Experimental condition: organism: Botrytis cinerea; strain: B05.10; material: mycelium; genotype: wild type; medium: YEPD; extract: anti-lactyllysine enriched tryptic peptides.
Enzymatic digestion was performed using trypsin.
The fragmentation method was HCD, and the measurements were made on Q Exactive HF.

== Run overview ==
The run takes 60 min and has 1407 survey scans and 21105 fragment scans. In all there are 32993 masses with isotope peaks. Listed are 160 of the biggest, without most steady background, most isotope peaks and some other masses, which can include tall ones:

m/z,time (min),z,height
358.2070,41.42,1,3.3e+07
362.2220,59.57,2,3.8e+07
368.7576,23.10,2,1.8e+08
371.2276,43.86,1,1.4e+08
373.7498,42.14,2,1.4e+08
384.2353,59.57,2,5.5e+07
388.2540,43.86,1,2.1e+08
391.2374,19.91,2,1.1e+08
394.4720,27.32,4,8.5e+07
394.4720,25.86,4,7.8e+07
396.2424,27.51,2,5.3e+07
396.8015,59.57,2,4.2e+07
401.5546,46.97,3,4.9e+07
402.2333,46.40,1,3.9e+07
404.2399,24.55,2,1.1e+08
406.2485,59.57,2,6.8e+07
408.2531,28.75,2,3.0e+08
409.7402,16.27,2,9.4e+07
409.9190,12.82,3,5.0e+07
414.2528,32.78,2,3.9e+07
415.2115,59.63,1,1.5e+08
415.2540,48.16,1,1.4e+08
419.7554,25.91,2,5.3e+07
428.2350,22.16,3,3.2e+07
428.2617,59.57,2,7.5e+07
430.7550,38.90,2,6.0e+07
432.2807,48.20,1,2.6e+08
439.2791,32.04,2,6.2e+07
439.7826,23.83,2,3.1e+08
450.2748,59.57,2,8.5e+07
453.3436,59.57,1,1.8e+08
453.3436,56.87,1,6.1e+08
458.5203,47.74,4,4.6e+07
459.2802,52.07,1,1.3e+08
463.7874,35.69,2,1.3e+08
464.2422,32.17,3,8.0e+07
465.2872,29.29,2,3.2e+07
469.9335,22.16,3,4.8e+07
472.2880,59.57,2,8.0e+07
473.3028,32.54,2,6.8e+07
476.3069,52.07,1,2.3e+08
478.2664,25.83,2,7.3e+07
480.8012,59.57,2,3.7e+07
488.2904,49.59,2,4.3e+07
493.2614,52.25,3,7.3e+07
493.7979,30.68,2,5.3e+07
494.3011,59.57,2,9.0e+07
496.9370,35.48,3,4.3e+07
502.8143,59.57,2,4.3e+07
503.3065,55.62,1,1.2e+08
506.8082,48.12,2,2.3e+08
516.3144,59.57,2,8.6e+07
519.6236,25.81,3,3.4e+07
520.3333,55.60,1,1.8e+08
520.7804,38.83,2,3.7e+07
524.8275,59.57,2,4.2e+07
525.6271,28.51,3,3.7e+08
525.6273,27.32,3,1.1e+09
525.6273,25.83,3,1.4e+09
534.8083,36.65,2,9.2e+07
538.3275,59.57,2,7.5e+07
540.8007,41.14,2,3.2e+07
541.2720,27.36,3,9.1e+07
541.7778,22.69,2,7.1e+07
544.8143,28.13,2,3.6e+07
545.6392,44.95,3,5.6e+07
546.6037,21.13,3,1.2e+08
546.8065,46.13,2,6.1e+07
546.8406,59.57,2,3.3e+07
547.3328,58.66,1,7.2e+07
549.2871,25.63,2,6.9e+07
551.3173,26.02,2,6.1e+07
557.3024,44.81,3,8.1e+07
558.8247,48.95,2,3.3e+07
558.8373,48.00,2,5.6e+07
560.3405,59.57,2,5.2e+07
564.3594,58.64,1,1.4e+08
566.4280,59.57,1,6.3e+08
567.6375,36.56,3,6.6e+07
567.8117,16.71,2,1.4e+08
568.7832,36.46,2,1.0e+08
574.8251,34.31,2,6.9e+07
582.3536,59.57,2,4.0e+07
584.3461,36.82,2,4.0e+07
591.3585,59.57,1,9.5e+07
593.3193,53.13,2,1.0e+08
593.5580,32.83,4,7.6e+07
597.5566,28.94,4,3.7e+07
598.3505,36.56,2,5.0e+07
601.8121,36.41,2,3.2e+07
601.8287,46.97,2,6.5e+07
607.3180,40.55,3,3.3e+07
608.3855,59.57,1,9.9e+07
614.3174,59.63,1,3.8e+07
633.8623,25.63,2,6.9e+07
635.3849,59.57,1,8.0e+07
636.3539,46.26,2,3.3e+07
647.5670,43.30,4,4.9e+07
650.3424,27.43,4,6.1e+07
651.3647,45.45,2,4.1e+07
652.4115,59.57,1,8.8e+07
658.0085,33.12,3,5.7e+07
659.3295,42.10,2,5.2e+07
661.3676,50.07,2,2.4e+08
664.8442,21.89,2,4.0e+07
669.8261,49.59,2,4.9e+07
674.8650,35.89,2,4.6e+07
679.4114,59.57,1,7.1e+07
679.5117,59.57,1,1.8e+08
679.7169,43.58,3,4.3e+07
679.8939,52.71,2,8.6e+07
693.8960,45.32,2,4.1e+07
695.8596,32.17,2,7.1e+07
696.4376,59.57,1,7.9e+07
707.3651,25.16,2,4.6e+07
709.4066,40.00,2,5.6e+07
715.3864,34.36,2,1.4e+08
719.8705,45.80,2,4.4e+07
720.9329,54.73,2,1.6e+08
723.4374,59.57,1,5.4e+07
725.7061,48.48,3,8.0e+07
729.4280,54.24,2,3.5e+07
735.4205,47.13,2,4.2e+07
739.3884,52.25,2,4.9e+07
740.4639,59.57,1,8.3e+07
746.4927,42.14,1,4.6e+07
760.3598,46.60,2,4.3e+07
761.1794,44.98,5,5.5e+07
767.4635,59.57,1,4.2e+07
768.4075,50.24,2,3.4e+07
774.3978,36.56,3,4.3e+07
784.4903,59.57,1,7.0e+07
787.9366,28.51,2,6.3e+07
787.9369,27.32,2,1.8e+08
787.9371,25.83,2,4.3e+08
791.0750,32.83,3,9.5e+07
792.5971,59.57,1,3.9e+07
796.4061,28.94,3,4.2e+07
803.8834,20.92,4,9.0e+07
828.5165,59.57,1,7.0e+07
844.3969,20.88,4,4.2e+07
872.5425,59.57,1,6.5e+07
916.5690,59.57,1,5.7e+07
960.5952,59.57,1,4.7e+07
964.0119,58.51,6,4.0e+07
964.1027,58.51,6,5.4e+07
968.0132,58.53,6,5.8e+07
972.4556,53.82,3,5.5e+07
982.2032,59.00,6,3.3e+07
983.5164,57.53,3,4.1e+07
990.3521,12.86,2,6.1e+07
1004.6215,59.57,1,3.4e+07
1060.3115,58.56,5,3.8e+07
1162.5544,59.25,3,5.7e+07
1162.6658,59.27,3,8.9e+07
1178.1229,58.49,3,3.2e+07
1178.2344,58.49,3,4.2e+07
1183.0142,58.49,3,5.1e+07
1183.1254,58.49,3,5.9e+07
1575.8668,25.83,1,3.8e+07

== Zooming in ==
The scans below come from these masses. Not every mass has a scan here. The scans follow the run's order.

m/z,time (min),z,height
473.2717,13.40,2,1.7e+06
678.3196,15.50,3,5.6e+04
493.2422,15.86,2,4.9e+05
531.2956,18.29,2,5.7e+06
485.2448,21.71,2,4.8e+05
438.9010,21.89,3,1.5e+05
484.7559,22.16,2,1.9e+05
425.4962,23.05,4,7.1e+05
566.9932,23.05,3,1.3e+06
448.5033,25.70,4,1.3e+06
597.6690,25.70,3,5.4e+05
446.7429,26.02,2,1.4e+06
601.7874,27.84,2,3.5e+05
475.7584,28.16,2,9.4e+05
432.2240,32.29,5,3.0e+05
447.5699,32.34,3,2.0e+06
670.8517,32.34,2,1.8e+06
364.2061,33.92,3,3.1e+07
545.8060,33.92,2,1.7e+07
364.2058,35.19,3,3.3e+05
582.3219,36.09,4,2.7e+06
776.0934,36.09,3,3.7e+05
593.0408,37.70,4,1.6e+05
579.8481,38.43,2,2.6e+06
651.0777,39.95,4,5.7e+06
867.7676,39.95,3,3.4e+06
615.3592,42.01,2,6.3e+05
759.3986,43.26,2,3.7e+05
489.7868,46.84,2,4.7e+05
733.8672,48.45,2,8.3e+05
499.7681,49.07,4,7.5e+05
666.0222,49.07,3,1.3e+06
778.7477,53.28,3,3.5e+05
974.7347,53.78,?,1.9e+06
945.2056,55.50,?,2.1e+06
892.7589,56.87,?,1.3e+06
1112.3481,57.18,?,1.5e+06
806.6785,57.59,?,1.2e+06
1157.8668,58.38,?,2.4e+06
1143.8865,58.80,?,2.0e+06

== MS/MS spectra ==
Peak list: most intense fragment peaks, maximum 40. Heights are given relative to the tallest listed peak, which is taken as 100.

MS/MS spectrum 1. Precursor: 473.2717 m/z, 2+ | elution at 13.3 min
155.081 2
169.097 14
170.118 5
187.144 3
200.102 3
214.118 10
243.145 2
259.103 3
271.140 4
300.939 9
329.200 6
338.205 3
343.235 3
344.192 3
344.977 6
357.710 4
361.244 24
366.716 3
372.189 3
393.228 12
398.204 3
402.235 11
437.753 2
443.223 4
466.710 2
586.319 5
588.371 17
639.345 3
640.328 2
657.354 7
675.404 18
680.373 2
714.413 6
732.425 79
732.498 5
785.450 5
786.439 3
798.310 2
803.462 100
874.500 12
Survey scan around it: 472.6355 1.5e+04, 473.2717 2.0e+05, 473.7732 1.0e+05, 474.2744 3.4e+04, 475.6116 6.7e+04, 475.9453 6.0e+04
Candidate: AAAGSNLK(hib)K
Assignment confidence: 80%
Runners-up: AAAGSNLKK(hib), probability 10%
Fragment matches for the first candidate:
ion	m/z
internal AAG	200.102
b3	214.118
a4	243.145
internal GSN	259.103
b4	271.140
y5-H2O++	329.200
y5++	338.205
y2-H2O	343.235
y6-H2O++	357.710
y2	361.244
y6++	366.716
internal GSNL	372.189
y7-H2O++	393.228
y7++	402.235
y8++	437.753
y4	588.371
y5	675.404
y6-H2O	714.413
y6	732.425
y7-H2O	785.450
y7-NH3	786.439
y7	803.462
y8	874.500

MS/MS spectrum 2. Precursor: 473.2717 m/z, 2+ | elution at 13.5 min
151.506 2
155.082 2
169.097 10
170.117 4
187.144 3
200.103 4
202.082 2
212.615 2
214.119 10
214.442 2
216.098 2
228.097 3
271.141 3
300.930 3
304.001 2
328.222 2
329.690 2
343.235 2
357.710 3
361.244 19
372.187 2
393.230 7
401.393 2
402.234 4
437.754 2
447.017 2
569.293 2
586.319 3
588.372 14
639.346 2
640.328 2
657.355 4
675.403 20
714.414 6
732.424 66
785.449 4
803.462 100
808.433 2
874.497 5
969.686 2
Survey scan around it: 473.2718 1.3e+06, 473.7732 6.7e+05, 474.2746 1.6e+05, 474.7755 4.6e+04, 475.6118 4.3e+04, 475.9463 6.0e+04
Candidate: AAAGSNLK(hib)K
Assignment confidence: 80%
Runners-up: AAAGSNLKK(hib), probability 10%
Fragment matches for the first candidate:
ion	m/z
internal AAG	200.103
internal SN	202.082
b3	214.119
internal AGS	216.098
b4	271.141
internal LK(hib)	328.222
y5-NH3++	329.690
y2-H2O	343.235
y6-H2O++	357.710
y2	361.244
internal GSNL	372.187
y7-H2O++	393.230
y7++	402.234
y8++	437.754
y4	588.372
y5	675.403
y6-H2O	714.414
y6	732.424
y7-H2O	785.449
y7	803.462
y8	874.497

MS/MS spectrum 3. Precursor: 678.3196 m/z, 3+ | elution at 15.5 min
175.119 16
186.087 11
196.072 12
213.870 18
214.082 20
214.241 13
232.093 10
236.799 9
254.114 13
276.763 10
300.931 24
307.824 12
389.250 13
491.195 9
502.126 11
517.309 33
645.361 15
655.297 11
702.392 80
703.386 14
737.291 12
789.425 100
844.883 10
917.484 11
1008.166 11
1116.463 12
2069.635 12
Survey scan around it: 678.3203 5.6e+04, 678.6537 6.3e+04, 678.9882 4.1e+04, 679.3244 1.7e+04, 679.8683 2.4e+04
Candidate: GSSLYAHDNGNQSGQQK(hib)R
Assignment confidence: 90%
Runners-up: -
Fragment matches:
ion	m/z
y1	175.119
internal GQ	186.087
b3-H2O	214.082
b3	232.093
y2	389.250
y3	517.309
y4	645.361
y5	702.392
y6	789.425
y14++	844.883
y7	917.484
b11	1116.463

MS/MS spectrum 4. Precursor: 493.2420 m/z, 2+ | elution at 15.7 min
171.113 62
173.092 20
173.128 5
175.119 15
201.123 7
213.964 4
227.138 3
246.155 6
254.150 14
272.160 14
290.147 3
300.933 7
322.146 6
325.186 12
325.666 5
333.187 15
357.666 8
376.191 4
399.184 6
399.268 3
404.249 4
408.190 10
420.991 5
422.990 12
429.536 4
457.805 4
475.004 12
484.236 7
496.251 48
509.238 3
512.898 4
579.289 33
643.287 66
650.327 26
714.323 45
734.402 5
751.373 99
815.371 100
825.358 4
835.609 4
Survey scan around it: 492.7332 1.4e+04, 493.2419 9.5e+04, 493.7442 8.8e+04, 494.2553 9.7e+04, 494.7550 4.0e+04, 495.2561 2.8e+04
Candidate: AVTAM(ox)YSAR
Assignment confidence: 99%
Runners-up: -
Fragment matches:
ion	m/z
b2	171.113
internal TA	173.092
internal VT-CO	173.128
y1	175.119
internal VT	201.123
y2	246.155
b3-H2O	254.150
b3	272.160
y5-CH4SO++	290.147
y5++	322.146
b4-H2O	325.186
y6-CH4SO++	325.666
y3	333.187
y6++	357.666
y7-CH4SO++	376.191
y7-H2O++	399.184
y7++	408.190
precursor-H2O++	484.236
y4	496.251
y5-CH4SO	579.289
y5	643.287
y6-CH4SO	650.327
y6	714.323
y7-CH4SO	751.373
y7	815.371

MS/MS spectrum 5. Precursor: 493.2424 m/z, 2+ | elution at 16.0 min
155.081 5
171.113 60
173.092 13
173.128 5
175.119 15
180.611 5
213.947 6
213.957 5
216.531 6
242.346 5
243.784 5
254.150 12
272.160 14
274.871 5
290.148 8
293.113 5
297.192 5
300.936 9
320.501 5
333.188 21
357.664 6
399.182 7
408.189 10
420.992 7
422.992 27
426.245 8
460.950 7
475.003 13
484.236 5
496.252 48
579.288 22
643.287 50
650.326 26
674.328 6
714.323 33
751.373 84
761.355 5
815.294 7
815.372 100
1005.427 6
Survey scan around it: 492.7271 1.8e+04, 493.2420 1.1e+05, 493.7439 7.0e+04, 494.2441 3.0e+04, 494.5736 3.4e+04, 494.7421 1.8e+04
Same precursor as scan 4 and at about the same time. Recurring here: scan 4's y1, y3, y4, y5, y6, y6++, y7 and y7++.
Candidate: AVTAM(ox)YSAR
Assignment confidence: 99%
Runners-up: -
Fragment matches:
ion	m/z
internal TA-H2O	155.081
b2	171.113
internal TA	173.092
y1	175.119
b3-H2O	254.150
b3	272.160
y3	333.188
y6++	357.664
y7-H2O++	399.182
y7++	408.189
precursor-H2O++	484.236
y4	496.252
y5-CH4SO	579.288
y5	643.287
y6-CH4SO	650.326
y6	714.323
y7-CH4SO	751.373
y7	815.372

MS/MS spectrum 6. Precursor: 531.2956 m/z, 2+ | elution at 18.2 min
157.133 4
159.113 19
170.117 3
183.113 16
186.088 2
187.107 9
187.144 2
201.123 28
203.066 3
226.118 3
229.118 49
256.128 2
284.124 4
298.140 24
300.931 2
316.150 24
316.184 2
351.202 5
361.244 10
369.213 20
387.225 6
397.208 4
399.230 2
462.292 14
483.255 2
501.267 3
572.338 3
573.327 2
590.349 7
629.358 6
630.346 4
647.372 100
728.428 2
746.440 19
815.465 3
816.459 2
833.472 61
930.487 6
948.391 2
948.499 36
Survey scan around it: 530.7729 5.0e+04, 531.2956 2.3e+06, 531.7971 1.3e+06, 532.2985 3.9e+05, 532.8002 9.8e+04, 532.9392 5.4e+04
Candidate: LDSVGQTK(hib)K
Assignment confidence: 90%
Runners-up: -
Fragment matches:
ion	m/z
internal SV-CO	159.113
internal GQ	186.088
internal SV	187.107
a2	201.123
internal DS	203.066
b2	229.118
b3-H2O	298.140
b3	316.150
internal TK(hib)	316.184
y2	361.244
b4-H2O	397.208
y3	462.292
internal GQTK(hib)	501.267
y4-H2O	572.338
y4-NH3	573.327
y4	590.349
y5-H2O	629.358
y5-NH3	630.346
y5	647.372
y6-H2O	728.428
y6	746.440
y7-H2O	815.465
y7	833.472
y8-H2O	930.487
y8	948.499

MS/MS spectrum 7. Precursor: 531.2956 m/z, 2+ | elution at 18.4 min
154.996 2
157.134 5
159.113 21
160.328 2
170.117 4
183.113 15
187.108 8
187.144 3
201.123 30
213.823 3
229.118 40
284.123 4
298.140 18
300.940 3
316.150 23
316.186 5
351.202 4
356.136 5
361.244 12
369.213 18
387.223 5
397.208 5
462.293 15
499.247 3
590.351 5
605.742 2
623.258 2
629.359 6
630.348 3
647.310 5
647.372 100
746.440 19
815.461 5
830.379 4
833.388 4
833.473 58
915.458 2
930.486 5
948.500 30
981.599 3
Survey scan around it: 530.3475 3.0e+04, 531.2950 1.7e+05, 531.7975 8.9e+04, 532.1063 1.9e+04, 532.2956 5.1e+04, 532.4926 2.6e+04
Same precursor as scan 6 and at about the same time. Recurring here: scan 6's b3, y2, y3, y4, y5, y6, y7 and y8.
Candidate: LDSVGQTK(hib)K
Assignment confidence: 90%
Runners-up: -
Fragment matches:
ion	m/z
internal SV-CO	159.113
internal SV	187.108
a2	201.123
b2	229.118
b3-H2O	298.140
b3	316.150
internal TK(hib)	316.186
y2	361.244
b4-H2O	397.208
y3	462.293
y4	590.351
y5-H2O	629.359
y5-NH3	630.348
y5	647.372
y6	746.440
y7-H2O	815.461
y7	833.473
y8-H2O	930.486
y8	948.500

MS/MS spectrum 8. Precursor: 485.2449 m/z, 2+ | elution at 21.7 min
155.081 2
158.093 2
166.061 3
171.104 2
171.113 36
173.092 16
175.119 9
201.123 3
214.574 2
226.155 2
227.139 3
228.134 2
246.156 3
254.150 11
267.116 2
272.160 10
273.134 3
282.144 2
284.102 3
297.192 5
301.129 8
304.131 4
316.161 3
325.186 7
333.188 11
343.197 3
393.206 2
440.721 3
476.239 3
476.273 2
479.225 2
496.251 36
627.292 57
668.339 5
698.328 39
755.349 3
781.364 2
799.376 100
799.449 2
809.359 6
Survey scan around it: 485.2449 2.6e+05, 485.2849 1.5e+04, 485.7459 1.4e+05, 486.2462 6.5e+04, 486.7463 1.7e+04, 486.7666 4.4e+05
Relative to scan 4, this peptide measures about 15.99 Da lighter. The peaks in common include scan 4's b2, b3, y1, y2, y3 and y4. Moved by the same mass: that scan's y5 to 627.292, y6 to 698.328, y7 to 799.376.
Candidate: AVTAMYSAR
Assignment confidence: 99%
Runners-up: -
Fragment matches:
ion	m/z
internal TA-H2O	155.081
y1-NH3	158.093
b2	171.113
internal TA	173.092
y1	175.119
internal VT	201.123
y2	246.156
b3-H2O	254.150
b3	272.160
internal TAM	304.131
y3-NH3	316.161
b4-H2O	325.186
y3	333.188
b4	343.197
y8-H2O++	440.721
precursor-H2O++	476.239
y4-NH3	479.225
y4	496.251
y5	627.292
y6	698.328
y7-H2O	781.364
y7	799.376

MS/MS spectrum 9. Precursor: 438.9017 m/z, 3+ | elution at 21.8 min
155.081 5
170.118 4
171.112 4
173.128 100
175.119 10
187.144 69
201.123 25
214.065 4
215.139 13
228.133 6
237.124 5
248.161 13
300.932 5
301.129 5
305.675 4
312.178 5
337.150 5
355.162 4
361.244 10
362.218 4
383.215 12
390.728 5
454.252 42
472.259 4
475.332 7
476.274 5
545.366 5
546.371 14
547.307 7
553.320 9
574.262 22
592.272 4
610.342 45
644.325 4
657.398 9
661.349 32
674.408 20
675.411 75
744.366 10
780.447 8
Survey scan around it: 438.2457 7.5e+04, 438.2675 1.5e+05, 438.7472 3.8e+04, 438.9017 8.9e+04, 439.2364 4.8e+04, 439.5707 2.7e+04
Candidate: QAATYGIGVAAHR
Assignment confidence: 99%
Runners-up: -
Fragment matches:
ion	m/z
y1	175.119
internal GIG	228.133
y6++	305.675
y2	312.178
b4-NH3	355.162
y7++	362.218
y3	383.215
y8++	390.728
y4	454.252
y9++	472.259
y5	553.320
b6-H2O	574.262
b6	592.272
y6	610.342
b8-H2O	744.366
y8	780.447

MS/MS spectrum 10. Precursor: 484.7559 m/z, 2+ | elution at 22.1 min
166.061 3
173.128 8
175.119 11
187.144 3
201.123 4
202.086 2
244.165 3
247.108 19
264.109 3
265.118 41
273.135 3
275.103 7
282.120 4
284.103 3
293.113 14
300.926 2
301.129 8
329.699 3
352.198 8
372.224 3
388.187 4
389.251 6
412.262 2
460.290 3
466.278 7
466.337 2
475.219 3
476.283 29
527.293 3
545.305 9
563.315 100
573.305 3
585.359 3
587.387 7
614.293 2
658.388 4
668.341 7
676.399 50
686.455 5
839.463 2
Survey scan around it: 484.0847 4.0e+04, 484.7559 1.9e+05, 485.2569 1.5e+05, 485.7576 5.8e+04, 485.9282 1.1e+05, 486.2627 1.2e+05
Candidate: EYLSSK(hib)R
Assignment confidence: 90%
Runners-up: -
Fragment matches:
ion	m/z
internal LS-CO	173.128
y1	175.119
internal LS	201.123
a2	265.118
b2-H2O	275.103
b2	293.113
y5-H2O++	329.699
y2-NH3	372.224
b3-H2O	388.187
y2	389.251
b4-H2O	475.219
y3	476.283
y4-H2O	545.305
y4	563.315
y5-H2O	658.388
y5	676.399
y6	839.463

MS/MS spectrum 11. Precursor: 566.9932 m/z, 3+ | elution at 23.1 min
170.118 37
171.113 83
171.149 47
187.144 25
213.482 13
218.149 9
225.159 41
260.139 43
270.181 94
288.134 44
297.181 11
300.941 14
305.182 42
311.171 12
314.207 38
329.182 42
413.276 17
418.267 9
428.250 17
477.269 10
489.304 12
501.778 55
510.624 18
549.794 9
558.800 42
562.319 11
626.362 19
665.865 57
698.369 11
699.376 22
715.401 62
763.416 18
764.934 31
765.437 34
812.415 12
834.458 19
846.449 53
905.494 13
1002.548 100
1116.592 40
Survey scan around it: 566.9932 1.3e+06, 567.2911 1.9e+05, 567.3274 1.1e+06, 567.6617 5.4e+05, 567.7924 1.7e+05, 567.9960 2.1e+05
Candidate: GLVVK(hib)NPAAHHAISAK
Assignment confidence: 90%
Runners-up: -
Fragment matches:
ion	m/z
b2	171.113
y2	218.149
b3	270.181
y3	305.182
internal VK(hib)	314.207
internal K(hib)N	329.182
internal VVK(hib)	413.276
y4	418.267
internal VK(hib)N	428.250
y13+++	477.269
y5	489.304
y10++	501.778
y11-H2O++	549.794
y11++	558.800
y6	626.362
y12++	665.865
y13++	715.401
y7	763.416
y14++	764.934
y14++ 13C	765.437
y8	834.458
y9	905.494
y10	1002.548
y11	1116.592

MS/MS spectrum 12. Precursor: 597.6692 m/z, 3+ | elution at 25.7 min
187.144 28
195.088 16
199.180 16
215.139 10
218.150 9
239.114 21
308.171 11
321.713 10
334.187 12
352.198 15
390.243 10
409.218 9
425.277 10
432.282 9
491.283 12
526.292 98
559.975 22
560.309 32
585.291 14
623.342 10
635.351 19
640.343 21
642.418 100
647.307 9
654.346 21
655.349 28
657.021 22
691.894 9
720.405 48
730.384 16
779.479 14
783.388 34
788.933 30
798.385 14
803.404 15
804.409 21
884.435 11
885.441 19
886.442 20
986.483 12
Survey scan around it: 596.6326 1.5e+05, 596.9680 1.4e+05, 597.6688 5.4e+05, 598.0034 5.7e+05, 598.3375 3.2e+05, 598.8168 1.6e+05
Candidate: ITHGLFQNTHPLK(hib)AK
Assignment confidence: 85%
Runners-up: ITHGLFQNTHPLKAK(hib), probability 5%
Fragment matches for the first candidate:
ion	m/z
a2	187.144
b2	215.139
y2	218.150
internal HGL	308.171
y5++	321.713
b3-H2O	334.187
b3	352.198
y6++	390.243
b4	409.218
internal PLK(hib)	425.277
y3	432.282
y13+++	526.292
y14+++	559.975
y14+++ 13C	560.309
y10++	635.351
y5	642.418
y11++	691.894
y12++	720.405
y6	779.479
y13++	788.933

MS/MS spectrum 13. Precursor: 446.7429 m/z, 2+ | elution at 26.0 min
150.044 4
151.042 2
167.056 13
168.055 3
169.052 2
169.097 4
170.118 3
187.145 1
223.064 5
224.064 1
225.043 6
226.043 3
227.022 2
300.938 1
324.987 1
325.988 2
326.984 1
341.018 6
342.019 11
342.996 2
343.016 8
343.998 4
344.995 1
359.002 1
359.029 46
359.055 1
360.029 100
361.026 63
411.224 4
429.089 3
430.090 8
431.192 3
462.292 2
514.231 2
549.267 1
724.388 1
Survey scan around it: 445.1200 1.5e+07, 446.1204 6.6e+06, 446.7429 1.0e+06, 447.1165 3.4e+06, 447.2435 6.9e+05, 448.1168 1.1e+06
Candidate: APFDK(hib)TK
Assignment confidence: 20%
Runners-up: APFDKTK(hib), probability 15%
Fragment matches for the first candidate:
ion	m/z
b2	169.097
y6++	411.224
b4	431.192
y3	462.292
y5	724.388

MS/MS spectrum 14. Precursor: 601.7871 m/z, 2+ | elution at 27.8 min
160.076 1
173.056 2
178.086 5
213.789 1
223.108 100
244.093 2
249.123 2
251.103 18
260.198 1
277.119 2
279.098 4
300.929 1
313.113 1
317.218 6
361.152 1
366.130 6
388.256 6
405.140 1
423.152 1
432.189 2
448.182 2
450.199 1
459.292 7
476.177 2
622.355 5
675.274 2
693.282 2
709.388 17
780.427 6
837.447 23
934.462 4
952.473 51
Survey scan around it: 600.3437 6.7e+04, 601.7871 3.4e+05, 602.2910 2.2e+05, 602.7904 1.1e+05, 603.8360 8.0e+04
Candidate: SYDGASYAAGIK
Assignment confidence: 99%
Runners-up: -
Fragment matches:
ion	m/z
internal DG	173.056
a2	223.108
internal DGA	244.093
b2	251.103
y2	260.198
internal YD	279.098
y3	317.218
b3	366.130
y4	388.256
b4-H2O	405.140
b4	423.152
y5	459.292
b5-H2O	476.177
y6	622.355
y7	709.388
y8	780.427
y9	837.447
y10-H2O	934.462
y10	952.473

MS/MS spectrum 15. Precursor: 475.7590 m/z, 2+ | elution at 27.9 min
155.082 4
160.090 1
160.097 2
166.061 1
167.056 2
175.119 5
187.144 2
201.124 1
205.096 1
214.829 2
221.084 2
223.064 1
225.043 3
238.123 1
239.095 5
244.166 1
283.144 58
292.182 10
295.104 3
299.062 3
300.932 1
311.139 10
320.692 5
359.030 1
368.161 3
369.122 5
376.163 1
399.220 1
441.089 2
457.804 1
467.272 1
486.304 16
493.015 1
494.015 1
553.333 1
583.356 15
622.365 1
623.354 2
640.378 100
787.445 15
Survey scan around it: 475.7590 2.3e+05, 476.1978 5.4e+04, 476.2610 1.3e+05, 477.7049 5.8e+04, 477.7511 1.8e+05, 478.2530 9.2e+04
Candidate: YFGPPK(hib)R
Assignment confidence: 90%
Runners-up: -
Fragment matches:
ion	m/z
internal GP	155.082
y1	175.119
internal FG	205.096
a2	283.144
y4++	292.182
b2	311.139
y5++	320.692
b3	368.161
y3	486.304
y4	583.356
y5-NH3	623.354
y5	640.378
y6	787.445

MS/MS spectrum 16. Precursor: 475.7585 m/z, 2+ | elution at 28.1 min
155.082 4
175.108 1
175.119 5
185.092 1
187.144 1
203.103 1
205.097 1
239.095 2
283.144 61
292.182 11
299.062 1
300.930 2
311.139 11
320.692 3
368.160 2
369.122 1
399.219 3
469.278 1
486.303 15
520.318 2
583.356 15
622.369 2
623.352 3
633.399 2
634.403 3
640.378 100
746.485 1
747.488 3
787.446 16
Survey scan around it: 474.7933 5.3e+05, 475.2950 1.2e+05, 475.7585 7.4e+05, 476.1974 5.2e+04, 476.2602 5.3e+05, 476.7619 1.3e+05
Same precursor as scan 15 and at about the same time. The peaks in common include scan 15's b3, y1, y3, y4, y4++, y5, y5++ and y6.
Candidate: YFGPPK(hib)R
Assignment confidence: 90%
Runners-up: -
Fragment matches:
ion	m/z
internal GP	155.082
y1	175.119
internal FG	205.097
a2	283.144
y4++	292.182
b2	311.139
y5++	320.692
b3	368.160
y3-NH3	469.278
y3	486.303
y4	583.356
y5-NH3	623.352
y5	640.378
y6	787.446

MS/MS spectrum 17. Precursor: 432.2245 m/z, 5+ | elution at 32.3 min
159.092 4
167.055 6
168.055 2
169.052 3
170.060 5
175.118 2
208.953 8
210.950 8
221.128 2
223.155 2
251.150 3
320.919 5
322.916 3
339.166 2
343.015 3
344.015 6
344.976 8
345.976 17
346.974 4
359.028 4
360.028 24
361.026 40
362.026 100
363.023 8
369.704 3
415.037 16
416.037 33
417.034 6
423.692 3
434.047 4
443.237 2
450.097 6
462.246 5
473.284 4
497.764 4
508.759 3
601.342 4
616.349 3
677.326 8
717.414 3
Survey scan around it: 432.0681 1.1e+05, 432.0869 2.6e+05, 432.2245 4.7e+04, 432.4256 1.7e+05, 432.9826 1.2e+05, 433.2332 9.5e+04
Candidate: HLLGLHHDAFMFHQANLR
Assignment confidence: 90%
Runners-up: -
Fragment matches:
ion	m/z
y1	175.118
a2	223.155
b2	251.150
y6++	369.704
y7++	443.237
b8++	462.246
y4	473.284
b9++	497.764
y8++	508.759
y5	601.342

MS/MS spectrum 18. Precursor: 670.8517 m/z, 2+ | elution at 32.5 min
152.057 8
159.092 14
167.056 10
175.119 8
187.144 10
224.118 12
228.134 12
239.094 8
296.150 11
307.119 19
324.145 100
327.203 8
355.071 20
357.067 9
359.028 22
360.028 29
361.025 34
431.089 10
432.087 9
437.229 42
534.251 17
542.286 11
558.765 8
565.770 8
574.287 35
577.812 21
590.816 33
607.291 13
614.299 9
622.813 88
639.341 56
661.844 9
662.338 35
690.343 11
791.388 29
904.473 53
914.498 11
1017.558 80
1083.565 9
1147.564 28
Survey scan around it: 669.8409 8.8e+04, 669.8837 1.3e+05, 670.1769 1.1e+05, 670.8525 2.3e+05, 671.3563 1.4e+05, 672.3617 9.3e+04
Candidate: WHLLTGVGNSEK
Assignment confidence: 98%
Runners-up: -
Fragment matches:
ion	m/z
imm(W)	159.092
a2	296.150
b2	324.145
b3	437.229
y5	534.251
y11++	577.812
precursor-H2O++	661.844
precursor-NH3++	662.338
y7	690.343
y8	791.388
y9	904.473
y10	1017.558

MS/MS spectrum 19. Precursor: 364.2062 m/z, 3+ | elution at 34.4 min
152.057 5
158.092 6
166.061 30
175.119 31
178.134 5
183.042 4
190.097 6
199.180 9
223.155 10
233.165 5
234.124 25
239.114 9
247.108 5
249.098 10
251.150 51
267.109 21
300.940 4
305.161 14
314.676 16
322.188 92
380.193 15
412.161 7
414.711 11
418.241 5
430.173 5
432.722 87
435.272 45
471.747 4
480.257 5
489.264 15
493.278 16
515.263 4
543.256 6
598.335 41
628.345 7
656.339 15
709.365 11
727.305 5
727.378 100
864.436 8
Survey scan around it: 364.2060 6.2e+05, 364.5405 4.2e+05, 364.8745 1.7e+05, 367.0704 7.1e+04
Candidate: LIHEYLFR
Assignment confidence: 99%
Runners-up: -
Fragment matches:
ion	m/z
y1-NH3	158.092
y1	175.119
a2	199.180
internal IH-CO	223.155
internal HE-CO	239.114
internal HE-H2O	249.098
internal IH	251.150
internal HE	267.109
y2-NH3	305.161
y2	322.188
internal IHE	380.193
internal HEY-H2O	412.161
y3-NH3	418.241
internal HEY	430.173
y6++	432.722
y3	435.272
y7-H2O++	480.257
y7++	489.264
b4	493.278
internal IHEY	543.256
y4	598.335
a5	628.345
b5	656.339
y5-H2O	709.365
y5	727.378
y6	864.436

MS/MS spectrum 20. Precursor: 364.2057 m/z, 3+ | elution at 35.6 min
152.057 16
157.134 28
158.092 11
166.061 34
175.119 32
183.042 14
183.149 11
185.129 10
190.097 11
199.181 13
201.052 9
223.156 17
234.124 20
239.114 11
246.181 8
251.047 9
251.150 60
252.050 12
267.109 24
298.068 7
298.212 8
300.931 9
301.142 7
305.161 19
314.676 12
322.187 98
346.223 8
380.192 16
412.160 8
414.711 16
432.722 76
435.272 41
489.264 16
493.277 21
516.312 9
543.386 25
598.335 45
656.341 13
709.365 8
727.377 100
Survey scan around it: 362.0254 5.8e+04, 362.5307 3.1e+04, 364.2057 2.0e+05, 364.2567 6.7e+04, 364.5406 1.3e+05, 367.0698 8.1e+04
Same precursor as scan 19. The peaks in common include scan 19's b5, y1, y2, y3, y4, y5, y6++ and y7++.
Candidate: LIHEYLFR
Assignment confidence: 99%
Runners-up: -
Fragment matches:
ion	m/z
y1-NH3	158.092
y1	175.119
a2	199.181
internal IH-CO	223.156
internal HE-CO	239.114
internal IH	251.150
internal HE	267.109
y2-NH3	305.161
y2	322.187
b3-H2O	346.223
internal IHE	380.192
y6++	432.722
y3	435.272
y7++	489.264
b4	493.277
y4	598.335
b5	656.341
y5-H2O	709.365
y5	727.377

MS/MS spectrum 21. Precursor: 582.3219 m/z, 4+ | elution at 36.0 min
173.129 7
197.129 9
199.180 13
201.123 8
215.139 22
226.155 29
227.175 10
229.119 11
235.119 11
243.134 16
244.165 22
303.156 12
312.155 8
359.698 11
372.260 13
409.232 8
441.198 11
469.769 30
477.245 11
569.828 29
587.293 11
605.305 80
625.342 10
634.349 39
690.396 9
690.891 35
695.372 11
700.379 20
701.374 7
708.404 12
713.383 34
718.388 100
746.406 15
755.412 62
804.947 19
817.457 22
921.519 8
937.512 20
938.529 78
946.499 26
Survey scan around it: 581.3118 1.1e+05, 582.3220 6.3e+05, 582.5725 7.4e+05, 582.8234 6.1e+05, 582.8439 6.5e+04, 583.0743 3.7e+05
Candidate: HPIEQLVEIESIPKPEDKPK
Assignment confidence: 99%
Runners-up: -
Fragment matches:
ion	m/z
internal SI-CO	173.129
internal SI	201.123
internal IE-CO	215.139
y2-H2O	226.155
internal VE	229.119
b2	235.119
internal IE	243.134
y2	244.165
b5++	303.156
b6++	359.698
y3	372.260
b7++	409.232
y8++	469.769
b4	477.245
y10++	569.828
b5-H2O	587.293
b5	605.305
y11-H2O++	625.342
y11++	634.349
a6	690.396
y12++	690.891
y6-H2O	695.372
b6-H2O	700.379
y6	713.383
b6	718.388
y13-H2O++	746.406
y13++	755.412
y14++	804.947
b7	817.457
y8	938.529
b8	946.499

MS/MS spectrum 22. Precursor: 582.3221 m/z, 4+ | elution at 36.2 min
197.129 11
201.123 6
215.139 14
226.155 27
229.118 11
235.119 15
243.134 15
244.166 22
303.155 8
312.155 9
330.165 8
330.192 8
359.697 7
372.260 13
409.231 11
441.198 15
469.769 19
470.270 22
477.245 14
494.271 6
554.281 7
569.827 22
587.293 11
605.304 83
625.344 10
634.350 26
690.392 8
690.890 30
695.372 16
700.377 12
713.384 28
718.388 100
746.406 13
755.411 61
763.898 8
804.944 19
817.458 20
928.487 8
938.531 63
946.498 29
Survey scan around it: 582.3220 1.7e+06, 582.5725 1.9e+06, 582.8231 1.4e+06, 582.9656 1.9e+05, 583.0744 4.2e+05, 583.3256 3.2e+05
Same precursor as scan 21 and at about the same time. The peaks in common include scan 21's y6, y8, y8++, y10++, y11++, y12++, y13++ and y14++.
Candidate: HPIEQLVEIESIPKPEDKPK
Assignment confidence: 99%
Runners-up: -
Fragment matches:
ion	m/z
internal SI	201.123
internal IE-CO	215.139
y2-H2O	226.155
internal VE	229.118
b2	235.119
internal IE	243.134
y2	244.166
b5++	303.155
internal IES-H2O	312.155
internal IES	330.165
b3-H2O	330.192
b6++	359.697
y3	372.260
b7++	409.231
y8++	469.769
y8++ 13C	470.270
b4	477.245
y10++	569.827
b5-H2O	587.293
b5	605.304
y11-H2O++	625.344
y11++	634.350
a6	690.392
y12++	690.890
y6-H2O	695.372
b6-H2O	700.377
y6	713.384
b6	718.388
y13-H2O++	746.406
y13++	755.411
y14++	804.944
b7	817.458
b8-H2O	928.487
y8	938.531
b8	946.498

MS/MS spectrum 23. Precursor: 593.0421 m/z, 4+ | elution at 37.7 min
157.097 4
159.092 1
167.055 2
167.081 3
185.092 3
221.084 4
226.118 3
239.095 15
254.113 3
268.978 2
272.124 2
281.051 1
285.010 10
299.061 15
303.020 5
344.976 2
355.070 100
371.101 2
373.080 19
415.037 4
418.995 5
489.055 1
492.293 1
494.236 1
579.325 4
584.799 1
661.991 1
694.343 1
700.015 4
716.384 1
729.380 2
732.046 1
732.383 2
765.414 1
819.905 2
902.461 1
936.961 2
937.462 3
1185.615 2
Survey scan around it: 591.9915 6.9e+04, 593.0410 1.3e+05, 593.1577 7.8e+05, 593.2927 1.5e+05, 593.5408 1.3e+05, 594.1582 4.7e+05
Candidate: PSSPQSFSQTHPSVWHSFIGR
Assignment confidence: 90%
Runners-up: -
Fragment matches:
ion	m/z
a2	157.097
imm(W)	159.092
b2-H2O	167.081
b2	185.092
b3-H2O	254.113
b3	272.124
y4	492.293
y5	579.325
y10-NH3++	584.799
y18+++	700.015
y6	716.384
y14++	819.905
y7	902.461
y16++	936.961
y16++ 13C	937.462
y10	1185.615

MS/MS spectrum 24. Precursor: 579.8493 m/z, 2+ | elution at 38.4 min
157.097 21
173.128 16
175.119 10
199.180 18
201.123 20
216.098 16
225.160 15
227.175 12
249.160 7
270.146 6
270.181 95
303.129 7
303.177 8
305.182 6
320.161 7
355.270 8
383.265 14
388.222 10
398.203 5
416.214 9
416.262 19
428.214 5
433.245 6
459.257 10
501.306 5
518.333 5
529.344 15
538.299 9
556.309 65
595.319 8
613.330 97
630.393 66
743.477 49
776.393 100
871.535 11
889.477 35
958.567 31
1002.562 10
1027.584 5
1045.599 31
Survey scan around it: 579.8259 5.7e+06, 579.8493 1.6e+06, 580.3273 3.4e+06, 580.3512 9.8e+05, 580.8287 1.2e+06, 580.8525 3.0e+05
Candidate: ISSQLTILQR
Assignment confidence: 90%
Runners-up: -
Fragment matches:
ion	m/z
a2	173.128
y1	175.119
internal IL-CO	199.180
b2	201.123
internal SQ	216.098
internal IL	227.175
b3-H2O	270.146
internal SSQ	303.129
y2	303.177
b4-H2O	398.203
b4	416.214
y3	416.262
y4	529.344
y5	630.393
y6	743.477
y7	871.535
y8	958.567
y9-H2O	1027.584
y9	1045.599

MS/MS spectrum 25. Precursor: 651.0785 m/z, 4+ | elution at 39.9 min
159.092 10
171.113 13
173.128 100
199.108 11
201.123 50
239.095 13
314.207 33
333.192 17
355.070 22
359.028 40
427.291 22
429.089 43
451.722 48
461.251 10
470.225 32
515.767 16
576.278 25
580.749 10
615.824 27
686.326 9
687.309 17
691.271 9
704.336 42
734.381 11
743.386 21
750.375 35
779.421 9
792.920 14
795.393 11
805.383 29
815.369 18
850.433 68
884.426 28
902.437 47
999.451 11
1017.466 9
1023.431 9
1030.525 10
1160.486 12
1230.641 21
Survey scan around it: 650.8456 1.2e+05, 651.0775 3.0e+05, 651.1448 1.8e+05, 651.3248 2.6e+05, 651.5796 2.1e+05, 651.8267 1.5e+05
Candidate: SIILLHAC(cam)AHNPTGVDPTQDQWK
Assignment confidence: 99%
Runners-up: -
Fragment matches:
ion	m/z
imm(W)	159.092
internal PT-CO	171.113
a2	173.128
internal PT	199.108
b2	201.123
b3	314.207
y2	333.192
b4	427.291
y7++	451.722
y3	461.251
internal PTGVD	470.225
y4	576.278
b11++	615.824
y12++	686.326
y5-NH3	687.309
y5	704.336
b14-H2O++	734.381
b14++	743.386
b15++	792.920
y6	805.383
b16++	850.433
y7-H2O	884.426
y7	902.437
y8-H2O	999.451
y8	1017.466
b11	1230.641

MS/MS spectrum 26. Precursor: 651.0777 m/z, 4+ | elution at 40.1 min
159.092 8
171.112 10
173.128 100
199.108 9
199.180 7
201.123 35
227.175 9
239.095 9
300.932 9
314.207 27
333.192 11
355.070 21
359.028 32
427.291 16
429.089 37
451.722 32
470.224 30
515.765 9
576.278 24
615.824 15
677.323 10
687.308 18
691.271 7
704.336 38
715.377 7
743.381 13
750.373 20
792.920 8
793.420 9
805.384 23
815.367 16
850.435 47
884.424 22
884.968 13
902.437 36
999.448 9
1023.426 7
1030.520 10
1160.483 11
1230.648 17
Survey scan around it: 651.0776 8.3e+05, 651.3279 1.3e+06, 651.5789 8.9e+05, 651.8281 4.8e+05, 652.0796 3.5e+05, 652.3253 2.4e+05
Same precursor as scan 25 and at about the same time. Shared peaks include scan 25's b15++, b16++, y2, y4, y5, y6, y7 and y7++.
Candidate: SIILLHAC(cam)AHNPTGVDPTQDQWK
Assignment confidence: 99%
Runners-up: -
Fragment matches:
ion	m/z
imm(W)	159.092
internal PT-CO	171.112
a2	173.128
internal PT	199.108
internal II-CO	199.180
b2	201.123
internal II	227.175
b3	314.207
y2	333.192
b4	427.291
y7++	451.722
internal PTGVD	470.224
y4	576.278
b11++	615.824
y12-H2O++	677.323
y5-NH3	687.308
y5	704.336
b14++	743.381
b15++	792.920
b15++ 13C	793.420
y6	805.384
b16++	850.435
y7-H2O	884.424
y7	902.437
y8-H2O	999.448
b11	1230.648

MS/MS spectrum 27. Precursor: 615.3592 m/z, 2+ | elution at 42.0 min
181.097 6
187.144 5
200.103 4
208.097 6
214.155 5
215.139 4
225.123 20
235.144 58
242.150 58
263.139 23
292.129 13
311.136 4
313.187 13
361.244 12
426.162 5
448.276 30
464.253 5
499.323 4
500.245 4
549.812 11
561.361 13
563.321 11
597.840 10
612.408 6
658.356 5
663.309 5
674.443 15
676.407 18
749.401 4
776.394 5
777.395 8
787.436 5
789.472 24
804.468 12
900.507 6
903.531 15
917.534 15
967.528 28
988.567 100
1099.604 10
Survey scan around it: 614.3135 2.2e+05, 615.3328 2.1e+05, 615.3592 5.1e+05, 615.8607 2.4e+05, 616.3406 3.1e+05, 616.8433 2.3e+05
Candidate: LQAQDLLSK(hib)K
Assignment confidence: 85%
Runners-up: -
Fragment matches:
ion	m/z
internal QA	200.103
a2	214.155
b2-NH3	225.123
b2	242.150
b3	313.187
y2	361.244
y3	448.276
y9-H2O++	549.812
y4	561.361
y5	674.443
y6	789.472
y7-NH3	900.507
y7	917.534
y8	988.567
y9-NH3	1099.604

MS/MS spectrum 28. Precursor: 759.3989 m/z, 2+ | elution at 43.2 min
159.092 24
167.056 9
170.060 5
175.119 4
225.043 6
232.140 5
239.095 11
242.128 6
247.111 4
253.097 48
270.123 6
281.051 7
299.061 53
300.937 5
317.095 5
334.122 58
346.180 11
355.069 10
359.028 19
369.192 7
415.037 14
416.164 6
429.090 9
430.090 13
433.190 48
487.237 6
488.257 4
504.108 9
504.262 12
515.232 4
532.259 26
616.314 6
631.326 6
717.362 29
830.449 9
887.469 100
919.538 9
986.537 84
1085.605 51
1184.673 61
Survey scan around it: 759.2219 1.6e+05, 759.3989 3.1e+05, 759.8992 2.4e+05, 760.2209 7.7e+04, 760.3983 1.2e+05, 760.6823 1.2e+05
Candidate: WM(ox)VVVGITQQQGR
Assignment confidence: 99%
Runners-up: -
Fragment matches:
ion	m/z
imm(W)	159.092
y1	175.119
y2	232.140
internal M(ox)V	247.111
b2-CH4SO	270.123
b2	334.122
internal M(ox)VV	346.180
b3-CH4SO	369.192
b3	433.190
y4	488.257
a4	504.262
b4	532.259
y5	616.314
b5	631.326
y6	717.362
y7	830.449
y8	887.469
y9	986.537
y10	1085.605
y11	1184.673

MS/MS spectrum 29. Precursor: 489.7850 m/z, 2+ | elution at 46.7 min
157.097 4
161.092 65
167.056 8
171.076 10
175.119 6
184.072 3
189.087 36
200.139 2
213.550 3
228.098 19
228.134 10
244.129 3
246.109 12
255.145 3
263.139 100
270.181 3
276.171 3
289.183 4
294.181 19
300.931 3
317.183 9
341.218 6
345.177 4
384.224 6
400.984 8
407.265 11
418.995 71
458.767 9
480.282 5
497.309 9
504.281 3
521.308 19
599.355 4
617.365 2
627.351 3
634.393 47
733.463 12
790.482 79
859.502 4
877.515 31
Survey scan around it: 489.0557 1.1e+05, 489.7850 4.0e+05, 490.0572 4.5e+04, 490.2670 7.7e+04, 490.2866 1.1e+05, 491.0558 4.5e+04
Candidate: TSGVLNLFK
Assignment confidence: 99%
Runners-up: -
Fragment matches:
ion	m/z
internal GV	157.097
a2	161.092
b2-H2O	171.076
b2	189.087
internal LN-CO	200.139
b3-H2O	228.098
internal LN	228.134
internal SGV	244.129
b3	246.109
internal GVL	270.181
y2-H2O	276.171
y2	294.181
a4	317.183
internal LNL	341.218
b4	345.177
internal GVLN	384.224
y3	407.265
y4-NH3	504.281
y4	521.308
y5-NH3	617.365
y5	634.393
y6	733.463
y7	790.482
y8-H2O	859.502
y8	877.515

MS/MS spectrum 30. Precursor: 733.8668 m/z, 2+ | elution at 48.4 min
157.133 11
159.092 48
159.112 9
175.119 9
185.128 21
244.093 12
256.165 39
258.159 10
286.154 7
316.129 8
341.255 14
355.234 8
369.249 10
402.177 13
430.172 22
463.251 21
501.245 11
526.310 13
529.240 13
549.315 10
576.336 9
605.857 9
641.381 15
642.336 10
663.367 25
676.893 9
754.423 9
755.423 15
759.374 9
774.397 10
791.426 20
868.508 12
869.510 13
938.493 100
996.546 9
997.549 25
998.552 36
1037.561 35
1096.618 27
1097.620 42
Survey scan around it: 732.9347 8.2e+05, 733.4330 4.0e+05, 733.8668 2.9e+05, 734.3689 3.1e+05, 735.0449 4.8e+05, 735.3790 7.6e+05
Candidate: GGEWVFQSIGGTTK
Assignment confidence: 99%
Runners-up: -
Fragment matches:
ion	m/z
imm(W)	159.092
b3	244.093
internal WV-CO	258.159
internal WV	286.154
internal EW	316.129
a4	402.177
b4	430.172
y5	463.251
a5	501.245
b5	529.240
y6	576.336
y7	663.367
y8-NH3	774.397
y8	791.426
y9	938.493
y10	1037.561

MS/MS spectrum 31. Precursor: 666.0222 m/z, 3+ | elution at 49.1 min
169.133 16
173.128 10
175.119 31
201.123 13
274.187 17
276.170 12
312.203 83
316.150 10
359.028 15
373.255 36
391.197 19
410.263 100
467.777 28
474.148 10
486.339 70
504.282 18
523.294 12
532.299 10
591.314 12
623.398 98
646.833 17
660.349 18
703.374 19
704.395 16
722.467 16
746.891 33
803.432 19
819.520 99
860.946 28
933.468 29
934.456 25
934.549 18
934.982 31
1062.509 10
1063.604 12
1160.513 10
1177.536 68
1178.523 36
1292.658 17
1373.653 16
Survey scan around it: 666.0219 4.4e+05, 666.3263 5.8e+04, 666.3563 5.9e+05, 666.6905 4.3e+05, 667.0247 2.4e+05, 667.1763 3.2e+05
Candidate: KFDLSLNDEDPVHLVVR
Assignment confidence: 99%
Runners-up: -
Fragment matches:
ion	m/z
internal LS-CO	173.128
y1	175.119
internal LS	201.123
y2	274.187
b2	276.170
y5++	312.203
internal DLS	316.150
y3	373.255
b3	391.197
y7++	410.263
y8++	467.777
internal NDED	474.148
y4	486.339
b4	504.282
y9-H2O++	523.294
y9++	532.299
b5	591.314
y5	623.398
y11++	646.833
precursor-NH3+++	660.349
y12++	703.374
b6	704.395
y6	722.467
y13++	746.891
y14++	803.432
y7	819.520
y15++	860.946
b8	933.468
y8	934.549
b9	1062.509
b10-NH3	1160.513
b10	1177.536
y11	1292.658
b12	1373.653

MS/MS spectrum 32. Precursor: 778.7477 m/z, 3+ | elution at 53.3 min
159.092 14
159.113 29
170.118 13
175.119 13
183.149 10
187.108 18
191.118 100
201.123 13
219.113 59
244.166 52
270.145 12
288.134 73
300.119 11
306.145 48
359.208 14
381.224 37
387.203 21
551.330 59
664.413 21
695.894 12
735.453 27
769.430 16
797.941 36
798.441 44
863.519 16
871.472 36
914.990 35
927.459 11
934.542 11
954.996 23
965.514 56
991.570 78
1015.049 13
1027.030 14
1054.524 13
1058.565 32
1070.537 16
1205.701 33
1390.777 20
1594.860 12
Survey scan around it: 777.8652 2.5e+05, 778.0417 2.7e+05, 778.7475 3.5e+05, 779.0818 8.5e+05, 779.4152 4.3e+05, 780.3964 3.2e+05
Candidate: AFSVTSFGFGQK(hib)GAQAIGIHPK
Assignment confidence: 90%
Runners-up: -
Fragment matches:
ion	m/z
internal SV-CO	159.113
internal SV	187.108
y3++	191.118
internal VT	201.123
b2	219.113
y2	244.166
b3-H2O	288.134
b3	306.145
y3	381.224
b4-H2O	387.203
y5	551.330
y6	664.413
y13++	695.894
y7	735.453
y14++	769.430
y15++	797.941
y15++ 13C	798.441
y16++	871.472
y17++	914.990
y9	934.542
y18++	965.514
y10	991.570
y19++	1015.049
y20++	1058.565
y11	1205.701
y13	1390.777
y15	1594.860

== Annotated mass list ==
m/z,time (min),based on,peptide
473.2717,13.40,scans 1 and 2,AAAGSNLK(hib)K (site uncertain)
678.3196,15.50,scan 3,GSSLYAHDNGNQSGQQK(hib)R
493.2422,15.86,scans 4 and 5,AVTAM(ox)YSAR
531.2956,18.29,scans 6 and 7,LDSVGQTK(hib)K
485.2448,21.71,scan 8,AVTAMYSAR
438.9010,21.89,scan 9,QAATYGIGVAAHR
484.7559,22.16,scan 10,EYLSSK(hib)R
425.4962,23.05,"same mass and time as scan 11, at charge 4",GLVVK(hib)NPAAHHAISAK
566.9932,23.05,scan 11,GLVVK(hib)NPAAHHAISAK
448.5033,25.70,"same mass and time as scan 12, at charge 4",ITHGLFQNTHPLK(hib)AK (site uncertain)
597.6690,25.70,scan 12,ITHGLFQNTHPLK(hib)AK (site uncertain)
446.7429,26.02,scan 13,APFDK(hib)TK (only a guess)
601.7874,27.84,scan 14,SYDGASYAAGIK
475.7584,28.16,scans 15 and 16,YFGPPK(hib)R
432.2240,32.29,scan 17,HLLGLHHDAFMFHQANLR
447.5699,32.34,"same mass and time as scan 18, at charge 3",WHLLTGVGNSEK
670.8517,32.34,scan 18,WHLLTGVGNSEK
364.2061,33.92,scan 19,LIHEYLFR
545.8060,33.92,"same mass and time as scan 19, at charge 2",LIHEYLFR
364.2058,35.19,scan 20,LIHEYLFR
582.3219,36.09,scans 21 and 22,HPIEQLVEIESIPKPEDKPK
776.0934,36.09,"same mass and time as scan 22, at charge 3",HPIEQLVEIESIPKPEDKPK
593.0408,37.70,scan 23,PSSPQSFSQTHPSVWHSFIGR
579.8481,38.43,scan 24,ISSQLTILQR
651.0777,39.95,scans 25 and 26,SIILLHAC(cam)AHNPTGVDPTQDQWK
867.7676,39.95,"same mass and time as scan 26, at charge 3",SIILLHAC(cam)AHNPTGVDPTQDQWK
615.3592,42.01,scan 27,LQAQDLLSK(hib)K
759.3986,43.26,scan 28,WM(ox)VVVGITQQQGR
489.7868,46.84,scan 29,TSGVLNLFK
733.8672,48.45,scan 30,GGEWVFQSIGGTTK
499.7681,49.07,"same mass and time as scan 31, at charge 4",KFDLSLNDEDPVHLVVR
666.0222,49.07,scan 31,KFDLSLNDEDPVHLVVR
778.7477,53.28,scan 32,AFSVTSFGFGQK(hib)GAQAIGIHPK
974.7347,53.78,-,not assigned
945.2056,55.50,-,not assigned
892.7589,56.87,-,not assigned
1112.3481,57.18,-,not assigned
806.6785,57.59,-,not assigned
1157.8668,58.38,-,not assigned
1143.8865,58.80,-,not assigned